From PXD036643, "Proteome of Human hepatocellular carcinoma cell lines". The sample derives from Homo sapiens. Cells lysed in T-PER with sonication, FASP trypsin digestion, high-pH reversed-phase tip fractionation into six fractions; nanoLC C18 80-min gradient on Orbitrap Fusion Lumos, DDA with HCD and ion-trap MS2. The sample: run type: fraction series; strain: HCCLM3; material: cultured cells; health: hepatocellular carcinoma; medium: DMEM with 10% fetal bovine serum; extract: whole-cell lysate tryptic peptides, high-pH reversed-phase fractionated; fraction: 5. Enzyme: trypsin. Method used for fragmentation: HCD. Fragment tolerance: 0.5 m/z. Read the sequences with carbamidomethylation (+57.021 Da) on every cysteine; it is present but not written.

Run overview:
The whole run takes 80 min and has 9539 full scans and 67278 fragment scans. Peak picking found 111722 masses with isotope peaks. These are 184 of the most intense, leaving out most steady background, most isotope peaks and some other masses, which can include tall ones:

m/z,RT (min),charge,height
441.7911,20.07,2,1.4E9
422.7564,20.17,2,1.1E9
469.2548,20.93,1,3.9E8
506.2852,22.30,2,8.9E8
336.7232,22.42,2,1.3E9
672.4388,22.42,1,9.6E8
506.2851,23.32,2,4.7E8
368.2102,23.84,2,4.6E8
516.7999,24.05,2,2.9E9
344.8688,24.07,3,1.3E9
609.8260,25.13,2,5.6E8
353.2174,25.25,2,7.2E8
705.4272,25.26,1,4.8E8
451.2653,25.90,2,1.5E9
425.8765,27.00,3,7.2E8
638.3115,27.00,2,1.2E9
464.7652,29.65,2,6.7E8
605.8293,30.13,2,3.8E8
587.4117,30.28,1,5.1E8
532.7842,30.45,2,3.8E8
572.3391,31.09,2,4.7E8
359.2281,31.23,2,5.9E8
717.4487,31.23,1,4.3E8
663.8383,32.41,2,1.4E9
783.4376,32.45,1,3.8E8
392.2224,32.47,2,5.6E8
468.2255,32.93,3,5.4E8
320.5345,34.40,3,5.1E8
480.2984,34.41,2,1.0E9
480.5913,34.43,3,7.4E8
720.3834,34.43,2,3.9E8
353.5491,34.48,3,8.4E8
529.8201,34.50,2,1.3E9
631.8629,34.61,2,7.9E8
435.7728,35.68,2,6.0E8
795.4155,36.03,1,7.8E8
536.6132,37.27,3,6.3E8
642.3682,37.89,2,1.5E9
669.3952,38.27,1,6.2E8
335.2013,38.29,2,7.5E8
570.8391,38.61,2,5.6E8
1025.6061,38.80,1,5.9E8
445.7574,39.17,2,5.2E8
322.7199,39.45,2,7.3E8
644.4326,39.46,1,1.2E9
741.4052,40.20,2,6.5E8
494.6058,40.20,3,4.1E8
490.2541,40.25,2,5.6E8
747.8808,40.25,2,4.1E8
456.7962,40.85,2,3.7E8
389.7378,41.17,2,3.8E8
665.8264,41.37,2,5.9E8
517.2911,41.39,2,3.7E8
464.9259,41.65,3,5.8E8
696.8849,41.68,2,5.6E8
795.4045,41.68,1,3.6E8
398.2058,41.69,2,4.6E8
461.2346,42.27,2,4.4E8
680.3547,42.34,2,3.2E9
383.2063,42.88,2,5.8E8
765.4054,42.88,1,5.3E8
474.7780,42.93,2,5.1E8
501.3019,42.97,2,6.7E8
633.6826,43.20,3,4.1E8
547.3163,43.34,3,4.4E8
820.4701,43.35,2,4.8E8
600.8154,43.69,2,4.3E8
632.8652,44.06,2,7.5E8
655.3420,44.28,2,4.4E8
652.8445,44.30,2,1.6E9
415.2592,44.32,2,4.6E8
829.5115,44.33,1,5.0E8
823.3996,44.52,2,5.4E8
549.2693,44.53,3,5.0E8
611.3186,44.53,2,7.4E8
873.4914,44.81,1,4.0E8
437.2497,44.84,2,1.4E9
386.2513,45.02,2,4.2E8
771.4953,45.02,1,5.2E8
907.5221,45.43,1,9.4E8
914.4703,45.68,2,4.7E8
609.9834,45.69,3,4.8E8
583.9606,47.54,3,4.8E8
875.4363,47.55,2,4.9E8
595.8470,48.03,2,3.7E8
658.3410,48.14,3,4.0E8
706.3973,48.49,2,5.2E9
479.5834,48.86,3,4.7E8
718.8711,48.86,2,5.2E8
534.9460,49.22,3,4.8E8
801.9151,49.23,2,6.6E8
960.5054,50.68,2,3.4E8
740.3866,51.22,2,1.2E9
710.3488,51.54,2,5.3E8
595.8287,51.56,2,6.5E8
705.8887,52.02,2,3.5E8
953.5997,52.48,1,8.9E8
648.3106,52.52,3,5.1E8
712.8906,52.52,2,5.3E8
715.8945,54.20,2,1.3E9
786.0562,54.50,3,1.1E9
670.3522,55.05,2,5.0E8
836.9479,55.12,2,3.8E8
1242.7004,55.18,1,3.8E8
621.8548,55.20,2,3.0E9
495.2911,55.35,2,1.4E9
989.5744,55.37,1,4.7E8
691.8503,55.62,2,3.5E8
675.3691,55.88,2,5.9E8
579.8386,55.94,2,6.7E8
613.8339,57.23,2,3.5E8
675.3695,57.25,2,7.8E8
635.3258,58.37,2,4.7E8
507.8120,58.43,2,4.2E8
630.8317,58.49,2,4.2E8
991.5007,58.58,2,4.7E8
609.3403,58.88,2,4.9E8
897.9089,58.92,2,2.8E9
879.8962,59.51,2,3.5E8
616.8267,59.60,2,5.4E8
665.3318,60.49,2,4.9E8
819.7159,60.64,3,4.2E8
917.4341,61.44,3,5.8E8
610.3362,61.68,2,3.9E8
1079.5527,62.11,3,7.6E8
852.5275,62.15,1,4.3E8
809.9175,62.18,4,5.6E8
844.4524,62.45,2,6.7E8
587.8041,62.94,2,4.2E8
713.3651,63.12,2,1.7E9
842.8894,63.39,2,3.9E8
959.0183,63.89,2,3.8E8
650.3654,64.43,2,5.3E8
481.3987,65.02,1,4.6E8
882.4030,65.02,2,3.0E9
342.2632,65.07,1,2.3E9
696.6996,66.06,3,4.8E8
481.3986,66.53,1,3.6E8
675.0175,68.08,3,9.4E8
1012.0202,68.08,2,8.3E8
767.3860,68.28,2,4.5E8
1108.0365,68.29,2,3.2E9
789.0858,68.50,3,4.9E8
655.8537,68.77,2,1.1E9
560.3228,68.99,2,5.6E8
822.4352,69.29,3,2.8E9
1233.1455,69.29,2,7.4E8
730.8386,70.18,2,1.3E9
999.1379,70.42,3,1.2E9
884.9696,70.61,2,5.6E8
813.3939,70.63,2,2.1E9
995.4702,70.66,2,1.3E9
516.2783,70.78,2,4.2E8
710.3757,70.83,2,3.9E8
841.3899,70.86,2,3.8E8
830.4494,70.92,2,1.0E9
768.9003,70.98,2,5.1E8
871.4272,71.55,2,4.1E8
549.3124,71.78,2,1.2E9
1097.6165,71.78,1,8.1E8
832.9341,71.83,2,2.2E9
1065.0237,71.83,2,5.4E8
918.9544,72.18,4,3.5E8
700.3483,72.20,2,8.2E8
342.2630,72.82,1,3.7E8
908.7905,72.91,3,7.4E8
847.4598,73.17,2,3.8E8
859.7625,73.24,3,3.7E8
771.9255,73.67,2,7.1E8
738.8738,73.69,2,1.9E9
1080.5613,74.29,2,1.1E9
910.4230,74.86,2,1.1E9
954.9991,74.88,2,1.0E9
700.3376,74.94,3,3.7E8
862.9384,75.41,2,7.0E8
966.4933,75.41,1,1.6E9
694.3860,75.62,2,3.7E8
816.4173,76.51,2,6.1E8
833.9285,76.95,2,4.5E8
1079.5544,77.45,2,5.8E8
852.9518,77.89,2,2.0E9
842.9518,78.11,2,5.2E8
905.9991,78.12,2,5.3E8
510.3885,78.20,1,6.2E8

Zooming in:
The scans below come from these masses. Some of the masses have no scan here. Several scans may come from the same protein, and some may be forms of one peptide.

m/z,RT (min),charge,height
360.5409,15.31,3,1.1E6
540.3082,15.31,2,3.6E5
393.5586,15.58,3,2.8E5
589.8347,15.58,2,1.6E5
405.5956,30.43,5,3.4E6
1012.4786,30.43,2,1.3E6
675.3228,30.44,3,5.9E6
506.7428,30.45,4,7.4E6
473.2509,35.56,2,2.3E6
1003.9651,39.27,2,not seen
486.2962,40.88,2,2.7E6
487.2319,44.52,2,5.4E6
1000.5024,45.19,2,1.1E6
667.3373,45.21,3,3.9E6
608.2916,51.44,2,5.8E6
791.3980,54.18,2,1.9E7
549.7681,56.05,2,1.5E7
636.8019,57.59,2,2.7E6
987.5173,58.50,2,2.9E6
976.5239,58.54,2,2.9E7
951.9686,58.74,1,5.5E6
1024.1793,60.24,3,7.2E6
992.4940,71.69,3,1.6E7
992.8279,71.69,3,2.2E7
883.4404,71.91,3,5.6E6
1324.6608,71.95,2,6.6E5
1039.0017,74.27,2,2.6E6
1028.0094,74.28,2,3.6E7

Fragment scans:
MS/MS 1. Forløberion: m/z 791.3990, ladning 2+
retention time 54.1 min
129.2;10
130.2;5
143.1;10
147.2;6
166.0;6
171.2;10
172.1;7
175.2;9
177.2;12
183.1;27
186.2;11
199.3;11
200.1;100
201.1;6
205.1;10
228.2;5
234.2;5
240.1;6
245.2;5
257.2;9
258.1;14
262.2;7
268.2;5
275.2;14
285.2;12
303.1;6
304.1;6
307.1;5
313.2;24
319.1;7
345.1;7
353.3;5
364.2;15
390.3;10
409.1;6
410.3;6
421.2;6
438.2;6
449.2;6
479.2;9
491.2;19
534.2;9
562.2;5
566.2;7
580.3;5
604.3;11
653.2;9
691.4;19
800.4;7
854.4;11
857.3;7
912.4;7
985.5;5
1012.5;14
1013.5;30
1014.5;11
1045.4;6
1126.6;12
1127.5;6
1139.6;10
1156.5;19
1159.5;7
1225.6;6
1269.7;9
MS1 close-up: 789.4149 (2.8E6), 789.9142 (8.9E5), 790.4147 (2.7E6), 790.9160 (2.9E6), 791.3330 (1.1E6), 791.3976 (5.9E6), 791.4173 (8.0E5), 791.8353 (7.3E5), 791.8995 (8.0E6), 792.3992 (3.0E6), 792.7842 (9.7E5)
Matched peaks: {"y1 +K": 147.2, "y2 +Q": 275.2, "y3 +D": 390.3, "y4 +T": 491.2, "y5 +L": 604.3, "y6 +S": 691.4, "y7 +Y": 854.4, "y8 +M": 985.5, "y10 +GN": 1156.5, "y11 +I": 1269.7, "b2 +AQ": 200.1, "b3 +I": 313.2, "y1-H2O": 129.2, "y2-H2O": 257.2, "y2-NH3": 258.1, "y10-NH3": 1139.6, "b2-NH3": 183.1, "b4-NH3": 409.1, "b6-NH3": 580.3, "a3": 285.2}
Call: AQIIGNMYSLTDQK (99%)

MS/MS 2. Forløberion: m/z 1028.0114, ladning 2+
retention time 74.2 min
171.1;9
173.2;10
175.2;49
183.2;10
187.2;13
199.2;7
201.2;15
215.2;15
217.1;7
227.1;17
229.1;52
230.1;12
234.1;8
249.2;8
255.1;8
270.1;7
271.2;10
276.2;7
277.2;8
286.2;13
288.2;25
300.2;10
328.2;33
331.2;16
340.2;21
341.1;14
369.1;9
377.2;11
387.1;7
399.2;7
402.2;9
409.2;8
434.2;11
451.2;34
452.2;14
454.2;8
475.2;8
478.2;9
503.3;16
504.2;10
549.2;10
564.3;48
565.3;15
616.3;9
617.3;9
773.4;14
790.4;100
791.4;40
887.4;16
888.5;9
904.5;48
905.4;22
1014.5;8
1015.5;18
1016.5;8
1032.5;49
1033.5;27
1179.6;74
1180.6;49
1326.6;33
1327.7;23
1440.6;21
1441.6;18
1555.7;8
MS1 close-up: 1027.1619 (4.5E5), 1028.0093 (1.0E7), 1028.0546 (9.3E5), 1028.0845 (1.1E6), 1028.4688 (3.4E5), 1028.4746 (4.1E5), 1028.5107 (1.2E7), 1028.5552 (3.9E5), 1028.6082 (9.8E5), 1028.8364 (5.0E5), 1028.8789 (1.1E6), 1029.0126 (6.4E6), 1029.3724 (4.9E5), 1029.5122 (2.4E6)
Matched peaks: {"y1 +R": 175.2, "y2 +I": 288.2, "y3 +Y": 451.2, "y4 +L": 564.3, "y6 +PE": 790.4, "y7 +N": 904.5, "y8 +Q": 1032.5, "y9 +F": 1179.6, "y10 +F": 1326.6, "y11 +N": 1440.6, "y12 +D": 1555.7, "b2 +LD": 229.1, "b3 +V": 328.2, "b4 +A": 399.2, "y2-H2O": 270.1, "y2-NH3": 271.2, "y3-NH3": 434.2, "y6-NH3": 773.4, "y7-NH3": 887.4, "y8-H2O": 1014.5, "y8-NH3": 1015.5, "a2": 201.2, "a3": 300.2, "y3 13C": 452.2, "y4 13C": 565.3, "y6 13C": 791.4, "y7-NH3 13C": 888.5, "y7 13C": 905.4, "y8-NH3 13C": 1016.5, "y8 13C": 1033.5, "y9 13C": 1180.6, "y10 13C": 1327.7, "y11 13C": 1441.6}
Call: LDVATDNFFQNPELYIR (99%)

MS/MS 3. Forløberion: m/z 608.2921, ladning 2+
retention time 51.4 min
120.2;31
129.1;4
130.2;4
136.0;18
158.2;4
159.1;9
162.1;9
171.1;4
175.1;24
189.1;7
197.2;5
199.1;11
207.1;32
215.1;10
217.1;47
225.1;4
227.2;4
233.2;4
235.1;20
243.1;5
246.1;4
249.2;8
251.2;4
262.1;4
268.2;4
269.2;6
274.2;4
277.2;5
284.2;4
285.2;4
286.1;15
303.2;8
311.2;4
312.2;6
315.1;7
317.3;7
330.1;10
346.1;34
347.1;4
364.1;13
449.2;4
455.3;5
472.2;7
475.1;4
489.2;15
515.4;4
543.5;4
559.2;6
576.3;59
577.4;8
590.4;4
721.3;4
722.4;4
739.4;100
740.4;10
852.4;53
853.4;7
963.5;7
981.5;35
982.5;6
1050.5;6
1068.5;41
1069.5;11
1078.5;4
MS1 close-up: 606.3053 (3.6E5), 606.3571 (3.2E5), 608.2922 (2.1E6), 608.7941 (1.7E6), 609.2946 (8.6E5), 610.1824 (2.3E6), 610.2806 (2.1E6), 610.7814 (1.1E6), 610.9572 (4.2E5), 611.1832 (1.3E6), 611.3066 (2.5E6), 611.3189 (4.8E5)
Matched peaks: {"y1 +R": 175.1, "y2 +Q": 303.2, "y3 +W": 489.2, "y4 +S": 576.3, "y5 +Y": 739.4, "y6 +L": 852.4, "y7 +E": 981.5, "y8 +S": 1068.5, "b2 +FS": 235.1, "b3 +E": 364.1, "y1-NH3": 158.2, "y2-NH3": 286.1, "y3-NH3": 472.2, "y4-NH3": 559.2, "y5-H2O": 721.3, "y7-H2O": 963.5, "y8-H2O": 1050.5, "b2-H2O": 217.1, "b3-H2O": 346.1, "a2": 207.1, "a4": 449.2, "immonium Y": 136.0, "immonium W": 159.1, "y4 13C": 577.4, "y5 13C": 740.4, "y6 13C": 853.4, "y7 13C": 982.5, "y8 13C": 1069.5}
Call: FSELYSWQR (99%)

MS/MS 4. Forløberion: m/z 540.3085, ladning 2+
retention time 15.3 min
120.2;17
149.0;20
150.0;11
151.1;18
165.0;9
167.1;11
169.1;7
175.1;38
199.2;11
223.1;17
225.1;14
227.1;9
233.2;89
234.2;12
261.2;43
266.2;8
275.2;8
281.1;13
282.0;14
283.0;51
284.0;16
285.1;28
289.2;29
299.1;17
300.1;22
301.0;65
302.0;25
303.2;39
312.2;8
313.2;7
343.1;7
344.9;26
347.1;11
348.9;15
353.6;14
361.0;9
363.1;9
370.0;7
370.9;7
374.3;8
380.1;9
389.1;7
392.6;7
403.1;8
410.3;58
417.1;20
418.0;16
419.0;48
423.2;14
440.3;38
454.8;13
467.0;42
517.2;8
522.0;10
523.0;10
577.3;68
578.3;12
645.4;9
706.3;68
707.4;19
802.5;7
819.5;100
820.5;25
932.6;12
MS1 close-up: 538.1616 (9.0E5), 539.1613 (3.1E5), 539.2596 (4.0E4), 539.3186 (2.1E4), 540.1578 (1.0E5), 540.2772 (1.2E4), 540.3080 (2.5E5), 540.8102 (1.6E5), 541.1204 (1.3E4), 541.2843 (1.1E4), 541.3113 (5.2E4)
Matched peaks: {"y1 +R": 175.1, "y2 +K": 303.2, "y3 +H": 440.3, "y4 +H": 577.3, "y4 2+": 289.2, "y5 +E": 706.3, "y6 +L": 819.5, "y6 2+": 410.3, "y7 +L": 932.6, "y7 2+": 467.0, "b2 +FL": 261.2, "b3 +L": 374.3, "b6 2+ +EHH": 389.1, "y3-NH3": 423.2, "y6-NH3": 802.5, "a2": 233.2, "y4 13C": 578.3, "y5 13C": 707.4, "y6 13C": 820.5}
Call: FLLEHHKR (99%)

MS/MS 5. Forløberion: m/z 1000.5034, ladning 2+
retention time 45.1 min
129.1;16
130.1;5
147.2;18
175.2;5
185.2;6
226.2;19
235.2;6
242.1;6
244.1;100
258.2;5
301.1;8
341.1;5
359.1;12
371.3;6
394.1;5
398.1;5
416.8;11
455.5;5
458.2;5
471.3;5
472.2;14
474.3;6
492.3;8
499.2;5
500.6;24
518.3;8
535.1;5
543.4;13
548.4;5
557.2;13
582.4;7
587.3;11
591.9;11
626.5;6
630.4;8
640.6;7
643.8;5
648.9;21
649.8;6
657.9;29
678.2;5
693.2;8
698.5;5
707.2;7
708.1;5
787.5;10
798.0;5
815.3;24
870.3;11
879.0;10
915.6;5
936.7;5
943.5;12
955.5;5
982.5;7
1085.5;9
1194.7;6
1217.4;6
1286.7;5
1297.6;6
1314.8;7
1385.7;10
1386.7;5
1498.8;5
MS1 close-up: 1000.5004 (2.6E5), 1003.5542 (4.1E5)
Matched peaks: {"y1 +K": 147.2, "y2 +P": 244.1, "y3 +D": 359.1, "y4 +D": 474.3, "y5 +L": 587.3, "b3 +RLT": 371.3, "b4 +F": 518.3, "b5 +C": 678.2, "b6 +H": 815.3, "b7 +Q": 943.5, "b9 2+ +GL": 557.2, "b11 2+ +SN": 657.9, "b15 2+": 879.0, "y2-H2O": 226.2, "y3-H2O": 341.1, "b10-H2O 2+": 591.9, "b11-NH3": 1297.6, "a2": 242.1, "a6": 787.5, "a9": 1085.5, "a11": 1286.7, "a12": 1385.7, "a13": 1498.8, "a1 or y1-H2O": 129.1, "y9 2+ or b8 2+": 500.6}
Call: RLTFCHQGLSNVLDDPK (99%)

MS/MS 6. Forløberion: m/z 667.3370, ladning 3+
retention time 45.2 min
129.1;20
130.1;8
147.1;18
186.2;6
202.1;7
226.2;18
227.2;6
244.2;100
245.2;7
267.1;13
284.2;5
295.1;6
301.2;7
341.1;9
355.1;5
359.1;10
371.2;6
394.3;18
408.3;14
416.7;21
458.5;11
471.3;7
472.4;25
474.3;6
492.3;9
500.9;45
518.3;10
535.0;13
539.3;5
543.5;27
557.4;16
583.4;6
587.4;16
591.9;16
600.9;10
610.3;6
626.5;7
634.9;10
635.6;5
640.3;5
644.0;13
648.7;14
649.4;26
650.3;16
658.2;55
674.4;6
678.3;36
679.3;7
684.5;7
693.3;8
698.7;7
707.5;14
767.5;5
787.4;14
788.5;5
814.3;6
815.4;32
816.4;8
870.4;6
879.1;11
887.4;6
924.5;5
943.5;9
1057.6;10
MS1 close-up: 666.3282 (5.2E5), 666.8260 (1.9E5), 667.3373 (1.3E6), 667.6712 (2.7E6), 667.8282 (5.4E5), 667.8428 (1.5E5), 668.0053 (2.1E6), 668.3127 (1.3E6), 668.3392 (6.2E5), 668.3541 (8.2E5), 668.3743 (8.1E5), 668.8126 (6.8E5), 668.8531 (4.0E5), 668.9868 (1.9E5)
The same neutral mass as scan 5, at another charge and at about the same time. Recurring here: scan 5's b9 2+, b11 2+, b15 2+, y1, y2, y3, y4 and y5.
Matched peaks: {"y1 +K": 147.1, "y2 +P": 244.2, "y3 +D": 359.1, "y4 +D": 474.3, "y5 +L": 587.4, "y8 +SNV": 887.4, "y10 +GL": 1057.6, "b3 +RLT": 371.2, "b3 2+": 186.2, "b4 +F": 518.3, "b5 +C": 678.3, "b6 2+ +H": 408.3, "b7 +Q": 943.5, "b7 2+": 472.4, "b9 2+ +GL": 557.4, "b10 2+ +S": 600.9, "b11 2+ +N": 658.2, "b12 2+ +V": 707.5, "b15 2+ +LDD": 879.1, "y2-H2O": 226.2, "b10-H2O 2+": 591.9, "a6": 787.4, "a1 or y1-H2O": 129.1, "b8 2+ or y9 2+": 500.9, "b6 or y14 2+": 815.4, "b5 13C": 679.3}
Call: RLTFCHQGLSNVLDDPK (99%)

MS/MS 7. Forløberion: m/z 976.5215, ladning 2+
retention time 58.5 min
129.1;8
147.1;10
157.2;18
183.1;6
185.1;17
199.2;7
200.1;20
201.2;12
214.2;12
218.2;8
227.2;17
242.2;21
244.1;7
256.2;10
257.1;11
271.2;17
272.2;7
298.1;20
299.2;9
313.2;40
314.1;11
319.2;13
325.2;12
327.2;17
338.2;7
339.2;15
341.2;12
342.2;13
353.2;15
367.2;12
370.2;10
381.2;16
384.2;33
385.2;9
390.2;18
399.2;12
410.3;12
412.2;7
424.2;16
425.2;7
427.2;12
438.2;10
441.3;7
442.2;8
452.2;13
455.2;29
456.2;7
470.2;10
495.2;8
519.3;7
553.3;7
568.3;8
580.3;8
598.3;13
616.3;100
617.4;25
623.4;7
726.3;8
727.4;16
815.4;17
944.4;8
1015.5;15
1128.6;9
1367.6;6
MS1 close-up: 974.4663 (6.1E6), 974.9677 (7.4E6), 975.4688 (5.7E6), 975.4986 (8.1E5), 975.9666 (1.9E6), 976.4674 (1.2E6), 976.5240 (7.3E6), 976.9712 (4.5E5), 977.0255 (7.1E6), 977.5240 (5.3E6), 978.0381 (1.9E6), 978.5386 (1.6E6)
Matched peaks: {"y1 +K": 147.1, "y2 +A": 218.2, "y3 +T": 319.2, "y4 +A": 390.2, "y5 +E": 519.3, "y6 +P": 616.3, "y8 +AQ": 815.4, "y9 +E": 944.4, "y10 +A": 1015.5, "y11 +L": 1128.6, "b2 +AL": 185.1, "b3 +Q": 313.2, "b4 +A": 384.2, "b5 +A": 455.2, "b6 +I": 568.3, "y1-H2O": 129.1, "y2-H2O": 200.1, "y6-H2O": 598.3, "y7-H2O": 726.3, "y7-NH3": 727.4, "y13-NH3": 1367.6, "b4-NH3": 367.2, "b5-NH3": 438.2, "a2": 157.2, "a5": 427.2, "b4 13C": 385.2, "b5 13C": 456.2, "y6 13C": 617.4}
Call: ALQAAIQQLAEAQPEATAK (99%)

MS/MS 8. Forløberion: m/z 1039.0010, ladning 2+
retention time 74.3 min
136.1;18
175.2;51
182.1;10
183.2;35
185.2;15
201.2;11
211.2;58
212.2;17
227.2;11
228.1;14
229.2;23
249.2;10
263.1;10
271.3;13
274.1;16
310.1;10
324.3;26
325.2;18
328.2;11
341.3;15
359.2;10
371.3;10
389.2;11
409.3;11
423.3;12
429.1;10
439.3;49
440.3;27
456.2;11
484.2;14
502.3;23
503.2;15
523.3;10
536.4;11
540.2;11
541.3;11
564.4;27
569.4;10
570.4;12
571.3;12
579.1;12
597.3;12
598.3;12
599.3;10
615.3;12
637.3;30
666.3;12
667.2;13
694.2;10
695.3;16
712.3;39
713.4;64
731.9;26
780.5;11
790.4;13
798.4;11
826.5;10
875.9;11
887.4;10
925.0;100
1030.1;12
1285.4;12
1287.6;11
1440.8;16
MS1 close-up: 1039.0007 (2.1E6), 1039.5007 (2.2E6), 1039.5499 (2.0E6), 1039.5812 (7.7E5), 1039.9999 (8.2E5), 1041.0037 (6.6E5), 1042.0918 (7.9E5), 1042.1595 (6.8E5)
Matched peaks: {"y1 +R": 175.2, "y4 +LYI": 564.4, "y6 +PE": 790.4, "y11": 1440.8, "y15 2+": 925.0, "b2 +LD": 229.2, "b3 +V": 328.2, "b6 +ATD[+21.9819]": 637.3, "b11": 1287.6, "y2-NH3": 271.3, "b2-H2O": 211.2, "b3-H2O": 310.1, "a2": 201.2, "a4": 371.3, "precursor-H2O 2+": 1030.1, "immonium Y": 136.1}
Call: LDVATDNFFQNPELYIR plus a sodium ion in place of a proton (+21.982 Da), site not determined (40%)

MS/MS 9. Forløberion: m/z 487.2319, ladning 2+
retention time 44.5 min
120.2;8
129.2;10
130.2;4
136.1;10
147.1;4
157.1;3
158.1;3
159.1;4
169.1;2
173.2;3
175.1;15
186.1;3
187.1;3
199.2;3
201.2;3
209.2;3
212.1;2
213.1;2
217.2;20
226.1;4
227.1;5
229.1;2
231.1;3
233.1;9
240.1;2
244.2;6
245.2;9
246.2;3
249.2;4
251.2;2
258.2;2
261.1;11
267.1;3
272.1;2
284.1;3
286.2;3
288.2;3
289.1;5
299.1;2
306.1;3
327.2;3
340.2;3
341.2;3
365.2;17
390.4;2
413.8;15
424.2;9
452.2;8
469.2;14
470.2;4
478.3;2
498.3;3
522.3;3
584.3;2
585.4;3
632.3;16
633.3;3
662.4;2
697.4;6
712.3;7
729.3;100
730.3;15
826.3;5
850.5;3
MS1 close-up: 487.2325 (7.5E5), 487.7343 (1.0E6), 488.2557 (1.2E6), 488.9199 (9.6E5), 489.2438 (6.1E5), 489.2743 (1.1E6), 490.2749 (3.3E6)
Matched peaks: {"y1 +K": 147.1, "y2 +N": 261.1, "y6": 730.3, "b3 +KDP": 341.2, "b4 +Q": 469.2, "b5 +D": 584.3, "y1-H2O": 129.2, "y6-H2O": 712.3, "b2-H2O": 226.1, "b2-NH3": 227.1, "b4-NH3": 452.2, "b4 13C": 470.2}
Call: KDPQDENK (90%) / FPPYYMR (5%)

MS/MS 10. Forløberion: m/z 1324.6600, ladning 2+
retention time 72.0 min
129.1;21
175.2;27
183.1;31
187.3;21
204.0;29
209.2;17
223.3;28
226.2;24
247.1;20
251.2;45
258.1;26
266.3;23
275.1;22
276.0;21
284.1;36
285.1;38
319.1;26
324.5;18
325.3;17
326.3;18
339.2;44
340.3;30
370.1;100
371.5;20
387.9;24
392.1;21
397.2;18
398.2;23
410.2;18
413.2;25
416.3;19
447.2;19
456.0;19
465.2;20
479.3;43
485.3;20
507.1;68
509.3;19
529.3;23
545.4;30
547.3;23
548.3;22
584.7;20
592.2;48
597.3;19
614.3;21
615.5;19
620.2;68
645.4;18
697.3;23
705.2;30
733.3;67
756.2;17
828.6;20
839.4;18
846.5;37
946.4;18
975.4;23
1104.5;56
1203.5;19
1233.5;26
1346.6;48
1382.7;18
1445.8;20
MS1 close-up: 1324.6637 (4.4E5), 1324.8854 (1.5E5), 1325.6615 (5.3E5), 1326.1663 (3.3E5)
Matched peaks: {"y1 +R": 175.2, "y3 +SG": 319.1, "y5 +PE": 545.4, "y6 +C": 705.2, "y8 +LQ": 946.4, "y10 +GT": 1104.5, "y11 +E": 1233.5, "y12 +I": 1346.6, "y13 +V": 1445.8, "b3 +TMH": 370.1, "b4 +H": 507.1, "b5 +L": 620.2, "b6 +L": 733.3, "b7 +L": 846.5, "b8 +E": 975.4, "b10 +VE": 1203.5}
Call: TMHHLLLEVEVIEGTLQCPESGR (99%)

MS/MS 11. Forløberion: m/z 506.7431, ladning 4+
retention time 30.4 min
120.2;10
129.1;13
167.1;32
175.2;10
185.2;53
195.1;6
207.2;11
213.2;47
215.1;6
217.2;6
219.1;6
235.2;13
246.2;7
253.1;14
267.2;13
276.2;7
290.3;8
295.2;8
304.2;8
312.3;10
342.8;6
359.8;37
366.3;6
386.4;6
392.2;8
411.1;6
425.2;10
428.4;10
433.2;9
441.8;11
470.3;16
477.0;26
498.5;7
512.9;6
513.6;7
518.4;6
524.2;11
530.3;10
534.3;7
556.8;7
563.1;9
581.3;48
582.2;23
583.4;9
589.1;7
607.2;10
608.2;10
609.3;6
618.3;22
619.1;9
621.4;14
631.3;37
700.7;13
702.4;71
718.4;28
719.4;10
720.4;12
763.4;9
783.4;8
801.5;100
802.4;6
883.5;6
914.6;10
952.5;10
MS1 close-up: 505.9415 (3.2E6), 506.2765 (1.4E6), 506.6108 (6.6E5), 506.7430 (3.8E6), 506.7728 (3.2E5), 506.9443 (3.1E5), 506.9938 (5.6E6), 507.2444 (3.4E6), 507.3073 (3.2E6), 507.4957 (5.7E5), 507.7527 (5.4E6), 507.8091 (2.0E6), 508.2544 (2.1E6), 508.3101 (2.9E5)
Matched peaks: {"y1 +R": 175.2, "y3 +YS": 425.2, "y3 2+": 213.2, "y4 +V": 524.2, "y5 +G": 581.3, "y6 +H": 718.4, "y6 2+": 359.8, "y7 2+ +H": 428.4, "y8 +P": 952.5, "y8 2+": 477.0, "y12 2+": 700.7, "y15 3+ +LDH": 589.1, "y9-H2O 2+": 518.4, "b4-H2O": 470.3, "b5-H2O": 607.2, "y10 2+ or y5-H2O": 563.1, "immonium F": 120.2, "y5 13C": 582.2, "y6 13C": 719.4}
Call: QMLDHFQATPHHGVYSR (99%)

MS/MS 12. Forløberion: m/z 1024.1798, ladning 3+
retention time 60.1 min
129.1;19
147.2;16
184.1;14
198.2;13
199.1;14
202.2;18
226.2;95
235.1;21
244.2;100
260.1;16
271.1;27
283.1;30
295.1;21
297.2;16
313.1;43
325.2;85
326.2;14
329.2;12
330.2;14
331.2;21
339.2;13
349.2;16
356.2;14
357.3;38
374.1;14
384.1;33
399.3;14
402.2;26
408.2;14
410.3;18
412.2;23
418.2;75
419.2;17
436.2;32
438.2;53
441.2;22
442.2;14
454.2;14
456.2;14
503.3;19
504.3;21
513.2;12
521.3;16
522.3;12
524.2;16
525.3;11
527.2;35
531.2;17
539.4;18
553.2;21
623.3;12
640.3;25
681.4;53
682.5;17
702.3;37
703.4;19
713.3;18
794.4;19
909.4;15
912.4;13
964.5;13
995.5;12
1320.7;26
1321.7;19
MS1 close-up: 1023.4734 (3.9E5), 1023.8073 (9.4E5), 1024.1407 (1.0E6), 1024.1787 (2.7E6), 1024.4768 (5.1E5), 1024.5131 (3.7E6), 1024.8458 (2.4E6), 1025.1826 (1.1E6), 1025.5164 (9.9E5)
Matched peaks: {"y1 +K": 147.2, "y2 +P": 244.2, "y3 +I": 357.3, "y4 +V": 456.2, "y6 +PQ": 681.4, "y7 +L": 794.4, "y12": 1320.7, "b2 +FS": 235.1, "b3 +N": 349.2, "b4 +S": 436.2, "y1-H2O": 129.1, "y2-H2O": 226.2, "y3-H2O": 339.2, "b4-H2O": 418.2, "b5-H2O": 531.2, "a4": 408.2, "a5": 521.3, "y6 13C": 682.5, "y12 13C": 1321.7}
Call: FSNSIPQSQTGNSETATPTNVDLPQVIPK (90%)

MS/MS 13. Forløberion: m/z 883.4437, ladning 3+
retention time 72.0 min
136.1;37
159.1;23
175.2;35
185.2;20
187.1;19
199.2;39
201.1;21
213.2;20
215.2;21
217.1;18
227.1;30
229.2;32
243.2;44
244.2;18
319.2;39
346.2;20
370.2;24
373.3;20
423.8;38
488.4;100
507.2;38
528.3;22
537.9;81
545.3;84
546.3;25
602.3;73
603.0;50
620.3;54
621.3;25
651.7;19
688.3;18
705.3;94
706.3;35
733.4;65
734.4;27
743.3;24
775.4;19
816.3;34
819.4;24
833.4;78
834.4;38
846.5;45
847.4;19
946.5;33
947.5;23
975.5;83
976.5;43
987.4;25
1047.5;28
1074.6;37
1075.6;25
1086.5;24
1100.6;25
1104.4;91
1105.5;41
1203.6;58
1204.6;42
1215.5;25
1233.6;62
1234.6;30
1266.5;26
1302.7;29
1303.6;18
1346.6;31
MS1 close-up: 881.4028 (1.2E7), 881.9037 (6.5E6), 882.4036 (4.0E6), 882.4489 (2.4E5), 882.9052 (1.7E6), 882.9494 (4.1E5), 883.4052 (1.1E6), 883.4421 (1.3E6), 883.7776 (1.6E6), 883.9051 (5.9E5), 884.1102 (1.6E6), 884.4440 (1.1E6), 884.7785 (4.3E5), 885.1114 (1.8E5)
Same neutral mass as scan 10, in a different charge state and at about the same time. Shared peaks include that scan's y1, y3, y5, y6, y8, y10, y11 and y12.
Matched peaks: {"y1 +R": 175.2, "y3 +SG": 319.2, "y5 +PE": 545.3, "y6 +C": 705.3, "y7 +Q": 833.4, "y8 +L": 946.5, "y9 +T": 1047.5, "y10 +G": 1104.4, "y11 +E": 1233.6, "y12 +I": 1346.6, "b3 +TMH": 370.2, "b4 +H": 507.2, "b5 +L": 620.3, "b6 +L": 733.4, "b7 +L": 846.5, "b7 2+": 423.8, "b8 +E": 975.5, "b8 2+": 488.4, "b9 +V": 1074.6, "b9 2+": 537.9, "b10 +E": 1203.6, "b11 +V": 1302.7, "b11 2+": 651.7, "y5-NH3": 528.3, "y6-NH3": 688.3, "y10-H2O": 1086.5, "y2-NH3 or b2-H2O": 215.2, "b5-H2O or b10 2+": 602.3, "y5 13C": 546.3, "b5 13C": 621.3, "y6 13C": 706.3, "b6 13C": 734.4, "y7 13C": 834.4, "b7 13C": 847.4, "y8 13C": 947.5, "b8 13C": 976.5, "b9 13C": 1075.6, "y10 13C": 1105.5, "b10 13C": 1204.6, "y11 13C": 1234.6, "b11 13C": 1303.6}
Call: TMHHLLLEVEVIEGTLQCPESGR (99%)

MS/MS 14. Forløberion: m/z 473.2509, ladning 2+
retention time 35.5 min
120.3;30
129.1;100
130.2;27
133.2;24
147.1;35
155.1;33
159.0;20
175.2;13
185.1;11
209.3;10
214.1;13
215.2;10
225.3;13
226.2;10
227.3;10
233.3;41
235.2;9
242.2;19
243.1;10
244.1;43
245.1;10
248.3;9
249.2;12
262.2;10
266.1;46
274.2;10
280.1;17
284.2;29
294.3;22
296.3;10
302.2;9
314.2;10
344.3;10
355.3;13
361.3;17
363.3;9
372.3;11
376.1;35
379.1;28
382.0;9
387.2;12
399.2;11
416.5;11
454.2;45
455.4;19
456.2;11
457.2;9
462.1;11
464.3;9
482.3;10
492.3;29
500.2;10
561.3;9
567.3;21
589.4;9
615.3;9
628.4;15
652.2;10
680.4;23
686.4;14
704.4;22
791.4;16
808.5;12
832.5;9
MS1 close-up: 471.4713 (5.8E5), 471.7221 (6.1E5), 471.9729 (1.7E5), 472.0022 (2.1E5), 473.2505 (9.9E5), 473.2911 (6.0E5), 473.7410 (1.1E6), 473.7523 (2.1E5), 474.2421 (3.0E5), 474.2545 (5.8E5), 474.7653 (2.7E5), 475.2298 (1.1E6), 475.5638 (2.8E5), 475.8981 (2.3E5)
Matched peaks: {"y1 +K": 147.1, "y2 +F": 294.3, "y3 +C": 454.2, "y4 +L": 567.3, "y4 2+": 284.2, "y5 +L": 680.4, "y6 +Q": 808.5, "b2 +HQ": 266.1, "b3 +L": 379.1, "b4 +L": 492.3, "y1-H2O": 129.1, "y6-NH3": 791.4, "b2-NH3": 249.2, "b3-H2O": 361.3, "y3 13C": 455.4}
Call: HQLLCFK (99%)

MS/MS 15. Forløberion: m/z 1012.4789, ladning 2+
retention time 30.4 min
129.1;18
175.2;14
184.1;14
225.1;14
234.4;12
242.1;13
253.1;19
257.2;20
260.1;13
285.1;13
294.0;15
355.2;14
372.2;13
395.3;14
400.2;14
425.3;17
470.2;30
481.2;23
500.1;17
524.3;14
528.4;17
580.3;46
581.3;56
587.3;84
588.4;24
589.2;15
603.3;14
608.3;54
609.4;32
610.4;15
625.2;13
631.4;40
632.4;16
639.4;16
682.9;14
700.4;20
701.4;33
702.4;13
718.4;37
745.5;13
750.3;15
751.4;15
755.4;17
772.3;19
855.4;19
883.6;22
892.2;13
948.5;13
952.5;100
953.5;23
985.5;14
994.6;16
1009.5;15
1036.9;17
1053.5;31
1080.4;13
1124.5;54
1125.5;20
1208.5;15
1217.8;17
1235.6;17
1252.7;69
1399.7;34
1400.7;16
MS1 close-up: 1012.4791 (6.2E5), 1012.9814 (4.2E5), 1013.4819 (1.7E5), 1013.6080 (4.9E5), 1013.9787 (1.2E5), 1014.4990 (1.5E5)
The same neutral mass as scan 11, at another charge and at about the same time. The peaks in common include scan 11's y1, y3, y4, y5, y6 and y8.
Matched peaks: {"y1 +R": 175.2, "y3 +YS": 425.3, "y4 +V": 524.3, "y5 +G": 581.3, "y6 +H": 718.4, "y7 +H": 855.4, "y8 +P": 952.5, "y9 +T": 1053.5, "y10 +A": 1124.5, "y11 +Q": 1252.7, "y12 +F": 1399.7, "y16 2+": 948.5, "b2 +QM": 260.1, "b5 +LDH": 625.2, "b6 +F": 772.3, "y6-NH3": 701.4, "y11-NH3": 1235.6, "b2-H2O": 242.1, "b3-H2O": 355.2, "b4-H2O": 470.2, "b5-NH3": 608.3, "b6-NH3": 755.4, "y12 2+ or y6-H2O": 700.4, "y6-NH3 13C": 702.4, "y8 13C": 953.5, "y10 13C": 1125.5, "y12 13C": 1400.7}
Call: QMLDHFQATPHHGVYSR (99%)

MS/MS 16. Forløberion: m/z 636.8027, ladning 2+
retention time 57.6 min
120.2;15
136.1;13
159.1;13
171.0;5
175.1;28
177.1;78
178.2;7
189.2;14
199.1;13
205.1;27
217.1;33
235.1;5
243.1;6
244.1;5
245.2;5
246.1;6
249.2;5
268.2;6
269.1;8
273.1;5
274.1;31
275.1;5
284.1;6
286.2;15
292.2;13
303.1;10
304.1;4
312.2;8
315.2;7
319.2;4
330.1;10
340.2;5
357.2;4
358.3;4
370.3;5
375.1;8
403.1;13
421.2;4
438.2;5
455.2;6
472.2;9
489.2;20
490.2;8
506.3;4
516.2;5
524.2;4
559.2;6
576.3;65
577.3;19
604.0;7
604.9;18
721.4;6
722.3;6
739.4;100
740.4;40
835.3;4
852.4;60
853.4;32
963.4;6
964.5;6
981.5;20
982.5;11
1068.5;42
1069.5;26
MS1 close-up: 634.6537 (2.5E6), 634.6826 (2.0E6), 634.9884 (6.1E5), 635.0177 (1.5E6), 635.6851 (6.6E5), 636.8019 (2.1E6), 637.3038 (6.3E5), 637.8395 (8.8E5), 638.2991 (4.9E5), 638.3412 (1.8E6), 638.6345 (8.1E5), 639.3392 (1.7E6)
Against scan 3, this peptide measures about 57.02 Da heavier. Shared peaks include scan 3's y1, y2, y3, y4, y5, y6, y7 and y8. Shifted by that mass: that scan's b2 to 292.2 (b3 here), b3 to 421.2 (b4 here).
Matched peaks: {"y1 +R": 175.1, "y2 +Q": 303.1, "y3 +W": 489.2, "y4 +S": 576.3, "y5 +Y": 739.4, "y5 2+": 370.3, "y6 +L": 852.4, "y7 +E": 981.5, "y8 +S": 1068.5, "b2 +GF": 205.1, "b3 +S": 292.2, "b4 +E": 421.2, "y2-NH3": 286.2, "y3-NH3": 472.2, "y4-NH3": 559.2, "y5-H2O": 721.4, "y7-H2O": 963.4, "y7-NH3": 964.5, "b3-H2O": 274.1, "b4-H2O": 403.1, "b5-H2O": 516.2, "a2": 177.1, "a5": 506.3, "immonium F": 120.2, "immonium Y": 136.1, "immonium W": 159.1, "y3 13C": 490.2, "y4 13C": 577.3, "y5 13C": 740.4, "y6 13C": 853.4, "y7 13C": 982.5, "y8 13C": 1069.5}
Call: GFSELYSWQR (99%)

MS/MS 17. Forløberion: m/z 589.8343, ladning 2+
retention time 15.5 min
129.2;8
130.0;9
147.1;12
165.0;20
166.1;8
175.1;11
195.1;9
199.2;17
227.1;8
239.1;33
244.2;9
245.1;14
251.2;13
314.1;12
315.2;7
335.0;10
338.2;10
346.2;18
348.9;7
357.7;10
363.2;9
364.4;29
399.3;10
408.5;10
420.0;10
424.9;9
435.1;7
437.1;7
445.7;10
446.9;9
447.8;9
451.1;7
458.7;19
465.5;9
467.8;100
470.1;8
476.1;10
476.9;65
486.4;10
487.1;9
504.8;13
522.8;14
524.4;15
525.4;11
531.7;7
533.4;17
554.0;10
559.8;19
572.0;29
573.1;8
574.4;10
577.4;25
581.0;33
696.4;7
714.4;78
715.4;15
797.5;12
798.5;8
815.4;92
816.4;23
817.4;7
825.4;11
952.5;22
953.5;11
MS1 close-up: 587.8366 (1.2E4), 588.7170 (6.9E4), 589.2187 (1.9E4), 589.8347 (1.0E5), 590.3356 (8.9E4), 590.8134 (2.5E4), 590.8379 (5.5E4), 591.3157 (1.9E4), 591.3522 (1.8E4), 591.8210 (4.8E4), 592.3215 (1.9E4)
Matched peaks: {"y1 +R": 175.1, "y3 +TS": 363.2, "y4 +I": 476.1, "y5 +T": 577.4, "y6 +H": 714.4, "y6 2+": 357.7, "y7 +T": 815.4, "y8 +H": 952.5, "y8 2+": 476.9, "y9 2+ +L": 533.4, "b2 +LL": 227.1, "b3 +H": 364.4, "b4 +T": 465.5, "y2-H2O": 244.2, "y2-NH3": 245.1, "y6-H2O": 696.4, "y6-H2O 2+": 348.9, "y7-H2O": 797.5, "y8-H2O 2+": 467.8, "a2": 199.2, "a4": 437.1, "b3-H2O or y3-NH3": 346.2, "precursor-H2O 2+": 581.0, "y6 13C": 715.4, "y8 13C": 953.5}
Call: LLHTHTITSR (99%)

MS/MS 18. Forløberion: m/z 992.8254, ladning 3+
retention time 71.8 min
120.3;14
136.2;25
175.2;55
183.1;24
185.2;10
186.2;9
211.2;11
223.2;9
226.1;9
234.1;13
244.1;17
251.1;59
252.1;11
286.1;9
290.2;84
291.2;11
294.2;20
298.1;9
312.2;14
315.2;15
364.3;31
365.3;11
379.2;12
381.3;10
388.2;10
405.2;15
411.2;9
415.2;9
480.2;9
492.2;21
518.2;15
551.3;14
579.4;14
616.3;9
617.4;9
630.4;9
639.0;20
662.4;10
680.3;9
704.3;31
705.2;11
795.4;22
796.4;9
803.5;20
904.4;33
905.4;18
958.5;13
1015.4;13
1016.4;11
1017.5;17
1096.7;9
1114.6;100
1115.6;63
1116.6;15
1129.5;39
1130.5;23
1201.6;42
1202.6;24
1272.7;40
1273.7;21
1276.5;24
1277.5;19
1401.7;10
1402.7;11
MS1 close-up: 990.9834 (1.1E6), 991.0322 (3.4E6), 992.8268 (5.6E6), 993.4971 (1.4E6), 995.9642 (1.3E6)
Matched peaks: {"y1 +R": 175.2, "y2 +D": 290.2, "y3 +D": 405.2, "y4 +I": 518.2, "y5 +V": 617.4, "y6 +S": 704.3, "y7 +V": 803.5, "y8 +T": 904.4, "y9 +L": 1017.5, "y10 +P": 1114.6, "y11 +S": 1201.6, "y12 +A": 1272.7, "y13 +E": 1401.7, "b2 +LH": 251.1, "b3 +L": 364.3, "b3 2+": 183.1, "b4 +Q": 492.2, "b5 +S": 579.4, "b6 +T": 680.3, "b7 +D": 795.4, "b8 +Y": 958.5, "b8 2+": 480.2, "b9 +G": 1015.4, "b10 +N": 1129.5, "b11 +F": 1276.5, "b11 2+": 639.0, "b6-H2O": 662.4, "a2": 223.2, "a5": 551.3, "immonium Y": 136.2, "y6 13C": 705.2, "b7 13C": 796.4, "y8 13C": 905.4, "y10 13C": 1115.6, "b10 13C": 1130.5, "y11 13C": 1202.6, "y12 13C": 1273.7, "b11 13C": 1277.5}
Call: LHLQSTDYGNFLANEASPLTVSVIDDR with an M+1 precursor (70%) / LHLQSTDYGNFLAN[+0.9840]EASPLTVSVIDDR (10%) / LHLQSTDYGN[+0.9840]FLANEASPLTVSVIDDR (5%)

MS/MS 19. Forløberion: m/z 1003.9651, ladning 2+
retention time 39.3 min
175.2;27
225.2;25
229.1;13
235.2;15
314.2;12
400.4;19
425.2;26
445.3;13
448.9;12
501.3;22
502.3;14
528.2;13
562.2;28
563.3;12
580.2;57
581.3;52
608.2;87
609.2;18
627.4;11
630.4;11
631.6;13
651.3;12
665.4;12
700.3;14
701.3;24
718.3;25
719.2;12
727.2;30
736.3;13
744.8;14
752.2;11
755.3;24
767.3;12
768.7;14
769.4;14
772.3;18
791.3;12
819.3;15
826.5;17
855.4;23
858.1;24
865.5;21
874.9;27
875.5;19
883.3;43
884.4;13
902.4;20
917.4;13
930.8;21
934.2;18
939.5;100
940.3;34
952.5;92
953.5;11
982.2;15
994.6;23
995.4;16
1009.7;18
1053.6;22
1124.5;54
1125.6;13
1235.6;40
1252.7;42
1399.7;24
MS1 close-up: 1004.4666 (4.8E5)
Relative to scan 15, this peptide measures about 17.03 Da lighter. Recurring here: that scan's y3, y6, y7, y8, y9, y10, y11 and y12. Moved by the same mass: scan 15's b5 to 608.2, b6 to 755.3.
Matched peaks: {"y1 +R": 175.2, "y3 +YS": 425.2, "y6 +HGV": 718.3, "y7 +H": 855.4, "y8 +P": 952.5, "y9 +T": 1053.6, "y10 +A": 1124.5, "y11 +Q": 1252.7, "y12 +F": 1399.7, "y14 2+ +DH": 826.5, "b5": 608.2, "b6 +F": 755.3, "b7 +Q": 883.3, "b9 2+ +AT": 528.2, "y6-NH3": 701.3, "y11-NH3": 1235.6, "y16-H2O 2+": 939.5, "a5": 580.2, "a6": 727.2, "y12 2+ or y6-H2O": 700.3, "b5 13C": 609.2, "y6 13C": 719.2, "b7 13C": 884.4, "y8 13C": 953.5, "y10 13C": 1125.6}
Call: [-17.0265]-QMLDHFQATPHHGVYSR (99%)

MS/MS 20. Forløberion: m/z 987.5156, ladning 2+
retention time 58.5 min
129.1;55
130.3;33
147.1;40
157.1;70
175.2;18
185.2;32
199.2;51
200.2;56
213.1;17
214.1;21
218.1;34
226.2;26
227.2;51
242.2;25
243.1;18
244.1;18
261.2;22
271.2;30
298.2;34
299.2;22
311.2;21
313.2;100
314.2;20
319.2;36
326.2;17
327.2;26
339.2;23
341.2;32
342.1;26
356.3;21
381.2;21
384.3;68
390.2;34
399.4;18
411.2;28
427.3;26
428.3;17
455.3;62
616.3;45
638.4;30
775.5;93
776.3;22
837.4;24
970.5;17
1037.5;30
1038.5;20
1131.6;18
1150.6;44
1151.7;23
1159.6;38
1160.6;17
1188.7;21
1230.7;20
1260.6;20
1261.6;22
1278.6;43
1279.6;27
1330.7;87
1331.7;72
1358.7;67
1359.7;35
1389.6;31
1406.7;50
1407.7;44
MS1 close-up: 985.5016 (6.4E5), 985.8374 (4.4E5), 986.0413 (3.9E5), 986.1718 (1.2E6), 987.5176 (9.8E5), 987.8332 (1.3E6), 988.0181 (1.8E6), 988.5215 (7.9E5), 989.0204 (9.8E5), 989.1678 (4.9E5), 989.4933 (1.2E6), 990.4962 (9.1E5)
Compared with scan 7, this peptide measures about 21.99 Da heavier. The peaks in common include scan 7's b3, b4, b5, y1, y2, y3, y4 and y6. Moved by the same mass: scan 7's y10 to 1037.5, y11 to 1150.6.
Matched peaks: {"y1 +K": 147.1, "y2 +A": 218.1, "y3 +T": 319.2, "y4 +A": 390.2, "y6 +PE": 616.3, "y10": 1037.5, "y11 +L": 1150.6, "y12 +Q": 1278.6, "y13 +Q": 1406.7, "b2 +AL": 185.2, "b3 +Q": 313.2, "b4 +A": 384.3, "b5 +A": 455.3, "b11": 1159.6, "b12 +A": 1230.7, "b13 +Q": 1358.7, "y1-H2O": 129.1, "y2-H2O": 200.2, "y12-H2O": 1260.6, "y12-NH3": 1261.6, "a2": 157.1, "a5": 427.3, "a11": 1131.6, "y10 13C": 1038.5, "y11 13C": 1151.7, "b11 13C": 1160.6, "y12 13C": 1279.6, "b13 13C": 1359.7, "y13 13C": 1407.7}
Call: ALQAAIQQLAEAQPEATAK and a sodium ion in place of a proton (+21.982 Da), position not fixed by the fragments (90%)

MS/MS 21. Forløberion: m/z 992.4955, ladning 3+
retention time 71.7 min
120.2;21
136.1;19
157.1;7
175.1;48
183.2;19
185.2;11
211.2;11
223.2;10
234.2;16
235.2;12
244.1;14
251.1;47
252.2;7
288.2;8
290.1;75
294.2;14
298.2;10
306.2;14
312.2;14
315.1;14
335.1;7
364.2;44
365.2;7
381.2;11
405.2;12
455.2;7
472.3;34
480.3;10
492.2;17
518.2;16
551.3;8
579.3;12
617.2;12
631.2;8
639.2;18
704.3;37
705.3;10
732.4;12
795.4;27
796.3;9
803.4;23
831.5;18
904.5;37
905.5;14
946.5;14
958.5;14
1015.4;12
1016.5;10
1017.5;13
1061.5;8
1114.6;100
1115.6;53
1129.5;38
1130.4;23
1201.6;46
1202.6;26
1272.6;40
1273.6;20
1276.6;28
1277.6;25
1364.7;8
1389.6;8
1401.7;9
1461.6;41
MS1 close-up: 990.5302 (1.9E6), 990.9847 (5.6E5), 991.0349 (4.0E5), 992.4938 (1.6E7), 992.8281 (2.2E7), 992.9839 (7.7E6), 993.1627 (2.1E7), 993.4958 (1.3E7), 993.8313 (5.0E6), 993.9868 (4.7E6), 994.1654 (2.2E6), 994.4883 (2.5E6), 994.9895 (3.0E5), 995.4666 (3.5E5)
Matched peaks: {"y1 +R": 175.1, "y2 +D": 290.1, "y3 +D": 405.2, "y4 +I": 518.2, "y5 +V": 617.2, "y6 +S": 704.3, "y7 +V": 803.4, "y8 +T": 904.5, "y9 +L": 1017.5, "y10 +P": 1114.6, "y11 +S": 1201.6, "y12 +A": 1272.6, "y13 +E": 1401.7, "b2 +LH": 251.1, "b3 +L": 364.2, "b4 +Q": 492.2, "b5 +S": 579.3, "b7 +TD": 795.4, "b8 +Y": 958.5, "b9 +G": 1015.4, "b10 +N": 1129.5, "b11 +F": 1276.6, "b12 +L": 1389.6, "y1-H2O": 157.1, "a2": 223.2, "a5": 551.3, "immonium F": 120.2, "immonium Y": 136.1, "b3 13C": 365.2, "y6 13C": 705.3, "b7 13C": 796.3, "y8 13C": 905.5, "b9 13C": 1016.5, "y10 13C": 1115.6, "b10 13C": 1130.4, "y11 13C": 1202.6, "y12 13C": 1273.6, "b11 13C": 1277.6}
Call: LHLQSTDYGNFLANEASPLTVSVIDDR (99%)

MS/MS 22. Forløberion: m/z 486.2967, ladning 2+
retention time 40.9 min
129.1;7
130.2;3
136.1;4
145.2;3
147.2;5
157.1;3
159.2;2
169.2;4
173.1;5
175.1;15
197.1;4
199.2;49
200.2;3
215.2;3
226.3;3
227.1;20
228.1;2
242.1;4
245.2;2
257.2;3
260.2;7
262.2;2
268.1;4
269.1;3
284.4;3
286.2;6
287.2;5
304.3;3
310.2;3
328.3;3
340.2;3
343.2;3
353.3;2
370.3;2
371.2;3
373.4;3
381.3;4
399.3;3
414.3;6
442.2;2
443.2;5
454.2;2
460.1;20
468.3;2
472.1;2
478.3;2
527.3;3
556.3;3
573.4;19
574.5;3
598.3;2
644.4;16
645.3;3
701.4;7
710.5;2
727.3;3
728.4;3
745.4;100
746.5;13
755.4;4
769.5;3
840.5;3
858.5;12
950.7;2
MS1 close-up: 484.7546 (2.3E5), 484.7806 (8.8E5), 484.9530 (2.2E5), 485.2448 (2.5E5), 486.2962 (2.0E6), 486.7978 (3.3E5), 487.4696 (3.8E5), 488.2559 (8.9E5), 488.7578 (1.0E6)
Matched peaks: {"y1 +R": 175.1, "y4 +GVE": 460.1, "y5 +L": 573.4, "y6 +A": 644.4, "y7 +T": 745.4, "y8 +I": 858.5, "b2 +II": 227.1, "b3 +T": 328.3, "b4 +A": 399.3, "y1-H2O": 157.1, "y2-H2O": 286.2, "y4-H2O": 442.2, "y4-NH3": 443.2, "y5-NH3": 556.3, "y7-H2O": 727.3, "y7-NH3": 728.4, "y8-H2O": 840.5, "b3-H2O": 310.2, "b4-H2O": 381.3, "a2": 199.2, "y5 13C": 574.5, "y6 13C": 645.3, "y7 13C": 746.5}
Call: IITALGVER (99%)

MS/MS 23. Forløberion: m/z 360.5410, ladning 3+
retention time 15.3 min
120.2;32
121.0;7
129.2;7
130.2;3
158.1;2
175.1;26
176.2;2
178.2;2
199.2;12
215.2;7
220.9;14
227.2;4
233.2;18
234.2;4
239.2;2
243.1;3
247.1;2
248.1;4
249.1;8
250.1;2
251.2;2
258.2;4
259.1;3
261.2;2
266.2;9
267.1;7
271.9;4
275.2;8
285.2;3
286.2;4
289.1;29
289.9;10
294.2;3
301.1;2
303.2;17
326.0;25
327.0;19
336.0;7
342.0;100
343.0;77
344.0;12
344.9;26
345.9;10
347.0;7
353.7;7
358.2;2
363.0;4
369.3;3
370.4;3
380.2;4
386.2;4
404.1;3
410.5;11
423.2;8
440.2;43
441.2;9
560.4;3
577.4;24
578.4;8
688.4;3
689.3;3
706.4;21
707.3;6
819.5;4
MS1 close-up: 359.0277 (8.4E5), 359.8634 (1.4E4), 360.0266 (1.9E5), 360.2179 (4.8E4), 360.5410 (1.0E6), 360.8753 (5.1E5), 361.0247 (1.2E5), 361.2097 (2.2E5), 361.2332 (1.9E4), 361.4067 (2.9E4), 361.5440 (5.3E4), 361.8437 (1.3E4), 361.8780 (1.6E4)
The same neutral mass as scan 4, at another charge and at about the same time. Recurring here: scan 4's y1, y2, y3, y4, y4 2+, y5, y6 and y6 2+.
Matched peaks: {"y1 +R": 175.1, "y2 +K": 303.2, "y3 +H": 440.2, "y3 2+": 220.9, "y4 +H": 577.4, "y4 2+": 289.1, "y5 +E": 706.4, "y5 2+": 353.7, "y6 +L": 819.5, "y6 2+": 410.5, "b2 +FL": 261.2, "y1-NH3": 158.1, "y2-H2O": 285.2, "y2-NH3": 286.2, "y3-NH3": 423.2, "y5-H2O": 688.4, "y5-H2O 2+": 344.9, "a2": 233.2, "immonium F": 120.2, "y3 13C": 441.2, "y4 13C": 578.4, "y5 13C": 707.3}
Call: FLLEHHKR (99%)

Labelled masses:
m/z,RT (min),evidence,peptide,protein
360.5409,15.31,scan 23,FLLEHHKR,DCUN1D1
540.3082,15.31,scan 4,FLLEHHKR,DCUN1D1
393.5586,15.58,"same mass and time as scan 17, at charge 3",LLHTHTITSR,GCN1
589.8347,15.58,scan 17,LLHTHTITSR,GCN1
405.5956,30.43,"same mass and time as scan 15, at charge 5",QMLDHFQATPHHGVYSR,DPP9
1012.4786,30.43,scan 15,QMLDHFQATPHHGVYSR,DPP9
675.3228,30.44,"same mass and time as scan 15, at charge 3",QMLDHFQATPHHGVYSR,DPP9
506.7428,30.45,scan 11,QMLDHFQATPHHGVYSR,DPP9
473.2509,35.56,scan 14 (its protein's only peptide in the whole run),HQLLCFK,OSGIN1 (rests on one peptide)
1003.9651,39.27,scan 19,[-17.0265]-QMLDHFQATPHHGVYSR,DPP9
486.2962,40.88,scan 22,IITALGVER,GCN1
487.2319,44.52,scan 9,KDPQDENK,DCUN1D1 (or a close relative)
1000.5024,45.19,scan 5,RLTFCHQGLSNVLDDPK,DPP9
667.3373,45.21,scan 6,RLTFCHQGLSNVLDDPK,DPP9
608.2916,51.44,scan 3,FSELYSWQR,IARS2
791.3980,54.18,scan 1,AQIIGNMYSLTDQK,GCN1
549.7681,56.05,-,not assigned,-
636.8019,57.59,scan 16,GFSELYSWQR,IARS2
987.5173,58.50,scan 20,"ALQAAIQQLAEAQPEATAK, carrying a sodium ion in place of a proton (+21.982 Da) at an undetermined site",GCN1
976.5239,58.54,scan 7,ALQAAIQQLAEAQPEATAK,GCN1
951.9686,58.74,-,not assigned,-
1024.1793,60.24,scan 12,FSNSIPQSQTGNSETATPTNVDLPQVIPK,NOP2
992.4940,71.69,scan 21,LHLQSTDYGNFLANEASPLTVSVIDDR,ATP6V0D1
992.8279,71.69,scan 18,LHLQSTDYGNFLANEASPLTVSVIDDR with an M+1 precursor (modification uncertain),ATP6V0D1
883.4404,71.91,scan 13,TMHHLLLEVEVIEGTLQCPESGR,TRMT112
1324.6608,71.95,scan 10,TMHHLLLEVEVIEGTLQCPESGR,TRMT112
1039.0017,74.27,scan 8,LDVATDNFFQNPELYIR with a sodium ion in place of a proton (+21.982 Da); the site is not settled (only a guess),"DCUN1D1, if the peptide is right"
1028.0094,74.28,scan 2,LDVATDNFFQNPELYIR,DCUN1D1

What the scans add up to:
- Scans 1, 7, 17, 20 and 22: 4 peptides of Stalled ribosome sensor GCN1 (GCN1, Q92616). These scans cover residues 69-87, 953-962, 1636-1649 and 1873-1881 of its 2671 residues.
- Scans 2, 4, 9 and 23: 3 peptides of DCN1-like protein 1 (DCUN1D1, Q96GG9). These scans cover residues 37-53, 73-80 and 199-206 of its 259 residues. 1 of the peptides could also come from a close relative. Scan 8 may belong here too.
- Scans 3 and 16: 2 peptides of Isoleucine--tRNA ligase, mitochondrial (IARS2, Q9NSE4). These scans cover residues 92-101 of its 1012 residues.
- Scans 5, 6, 11, 15 and 19: 2 peptides of Dipeptidyl peptidase 9 (DPP9, Q86TI2). These scans cover residues 107-123 and 221-237 of its 863 residues.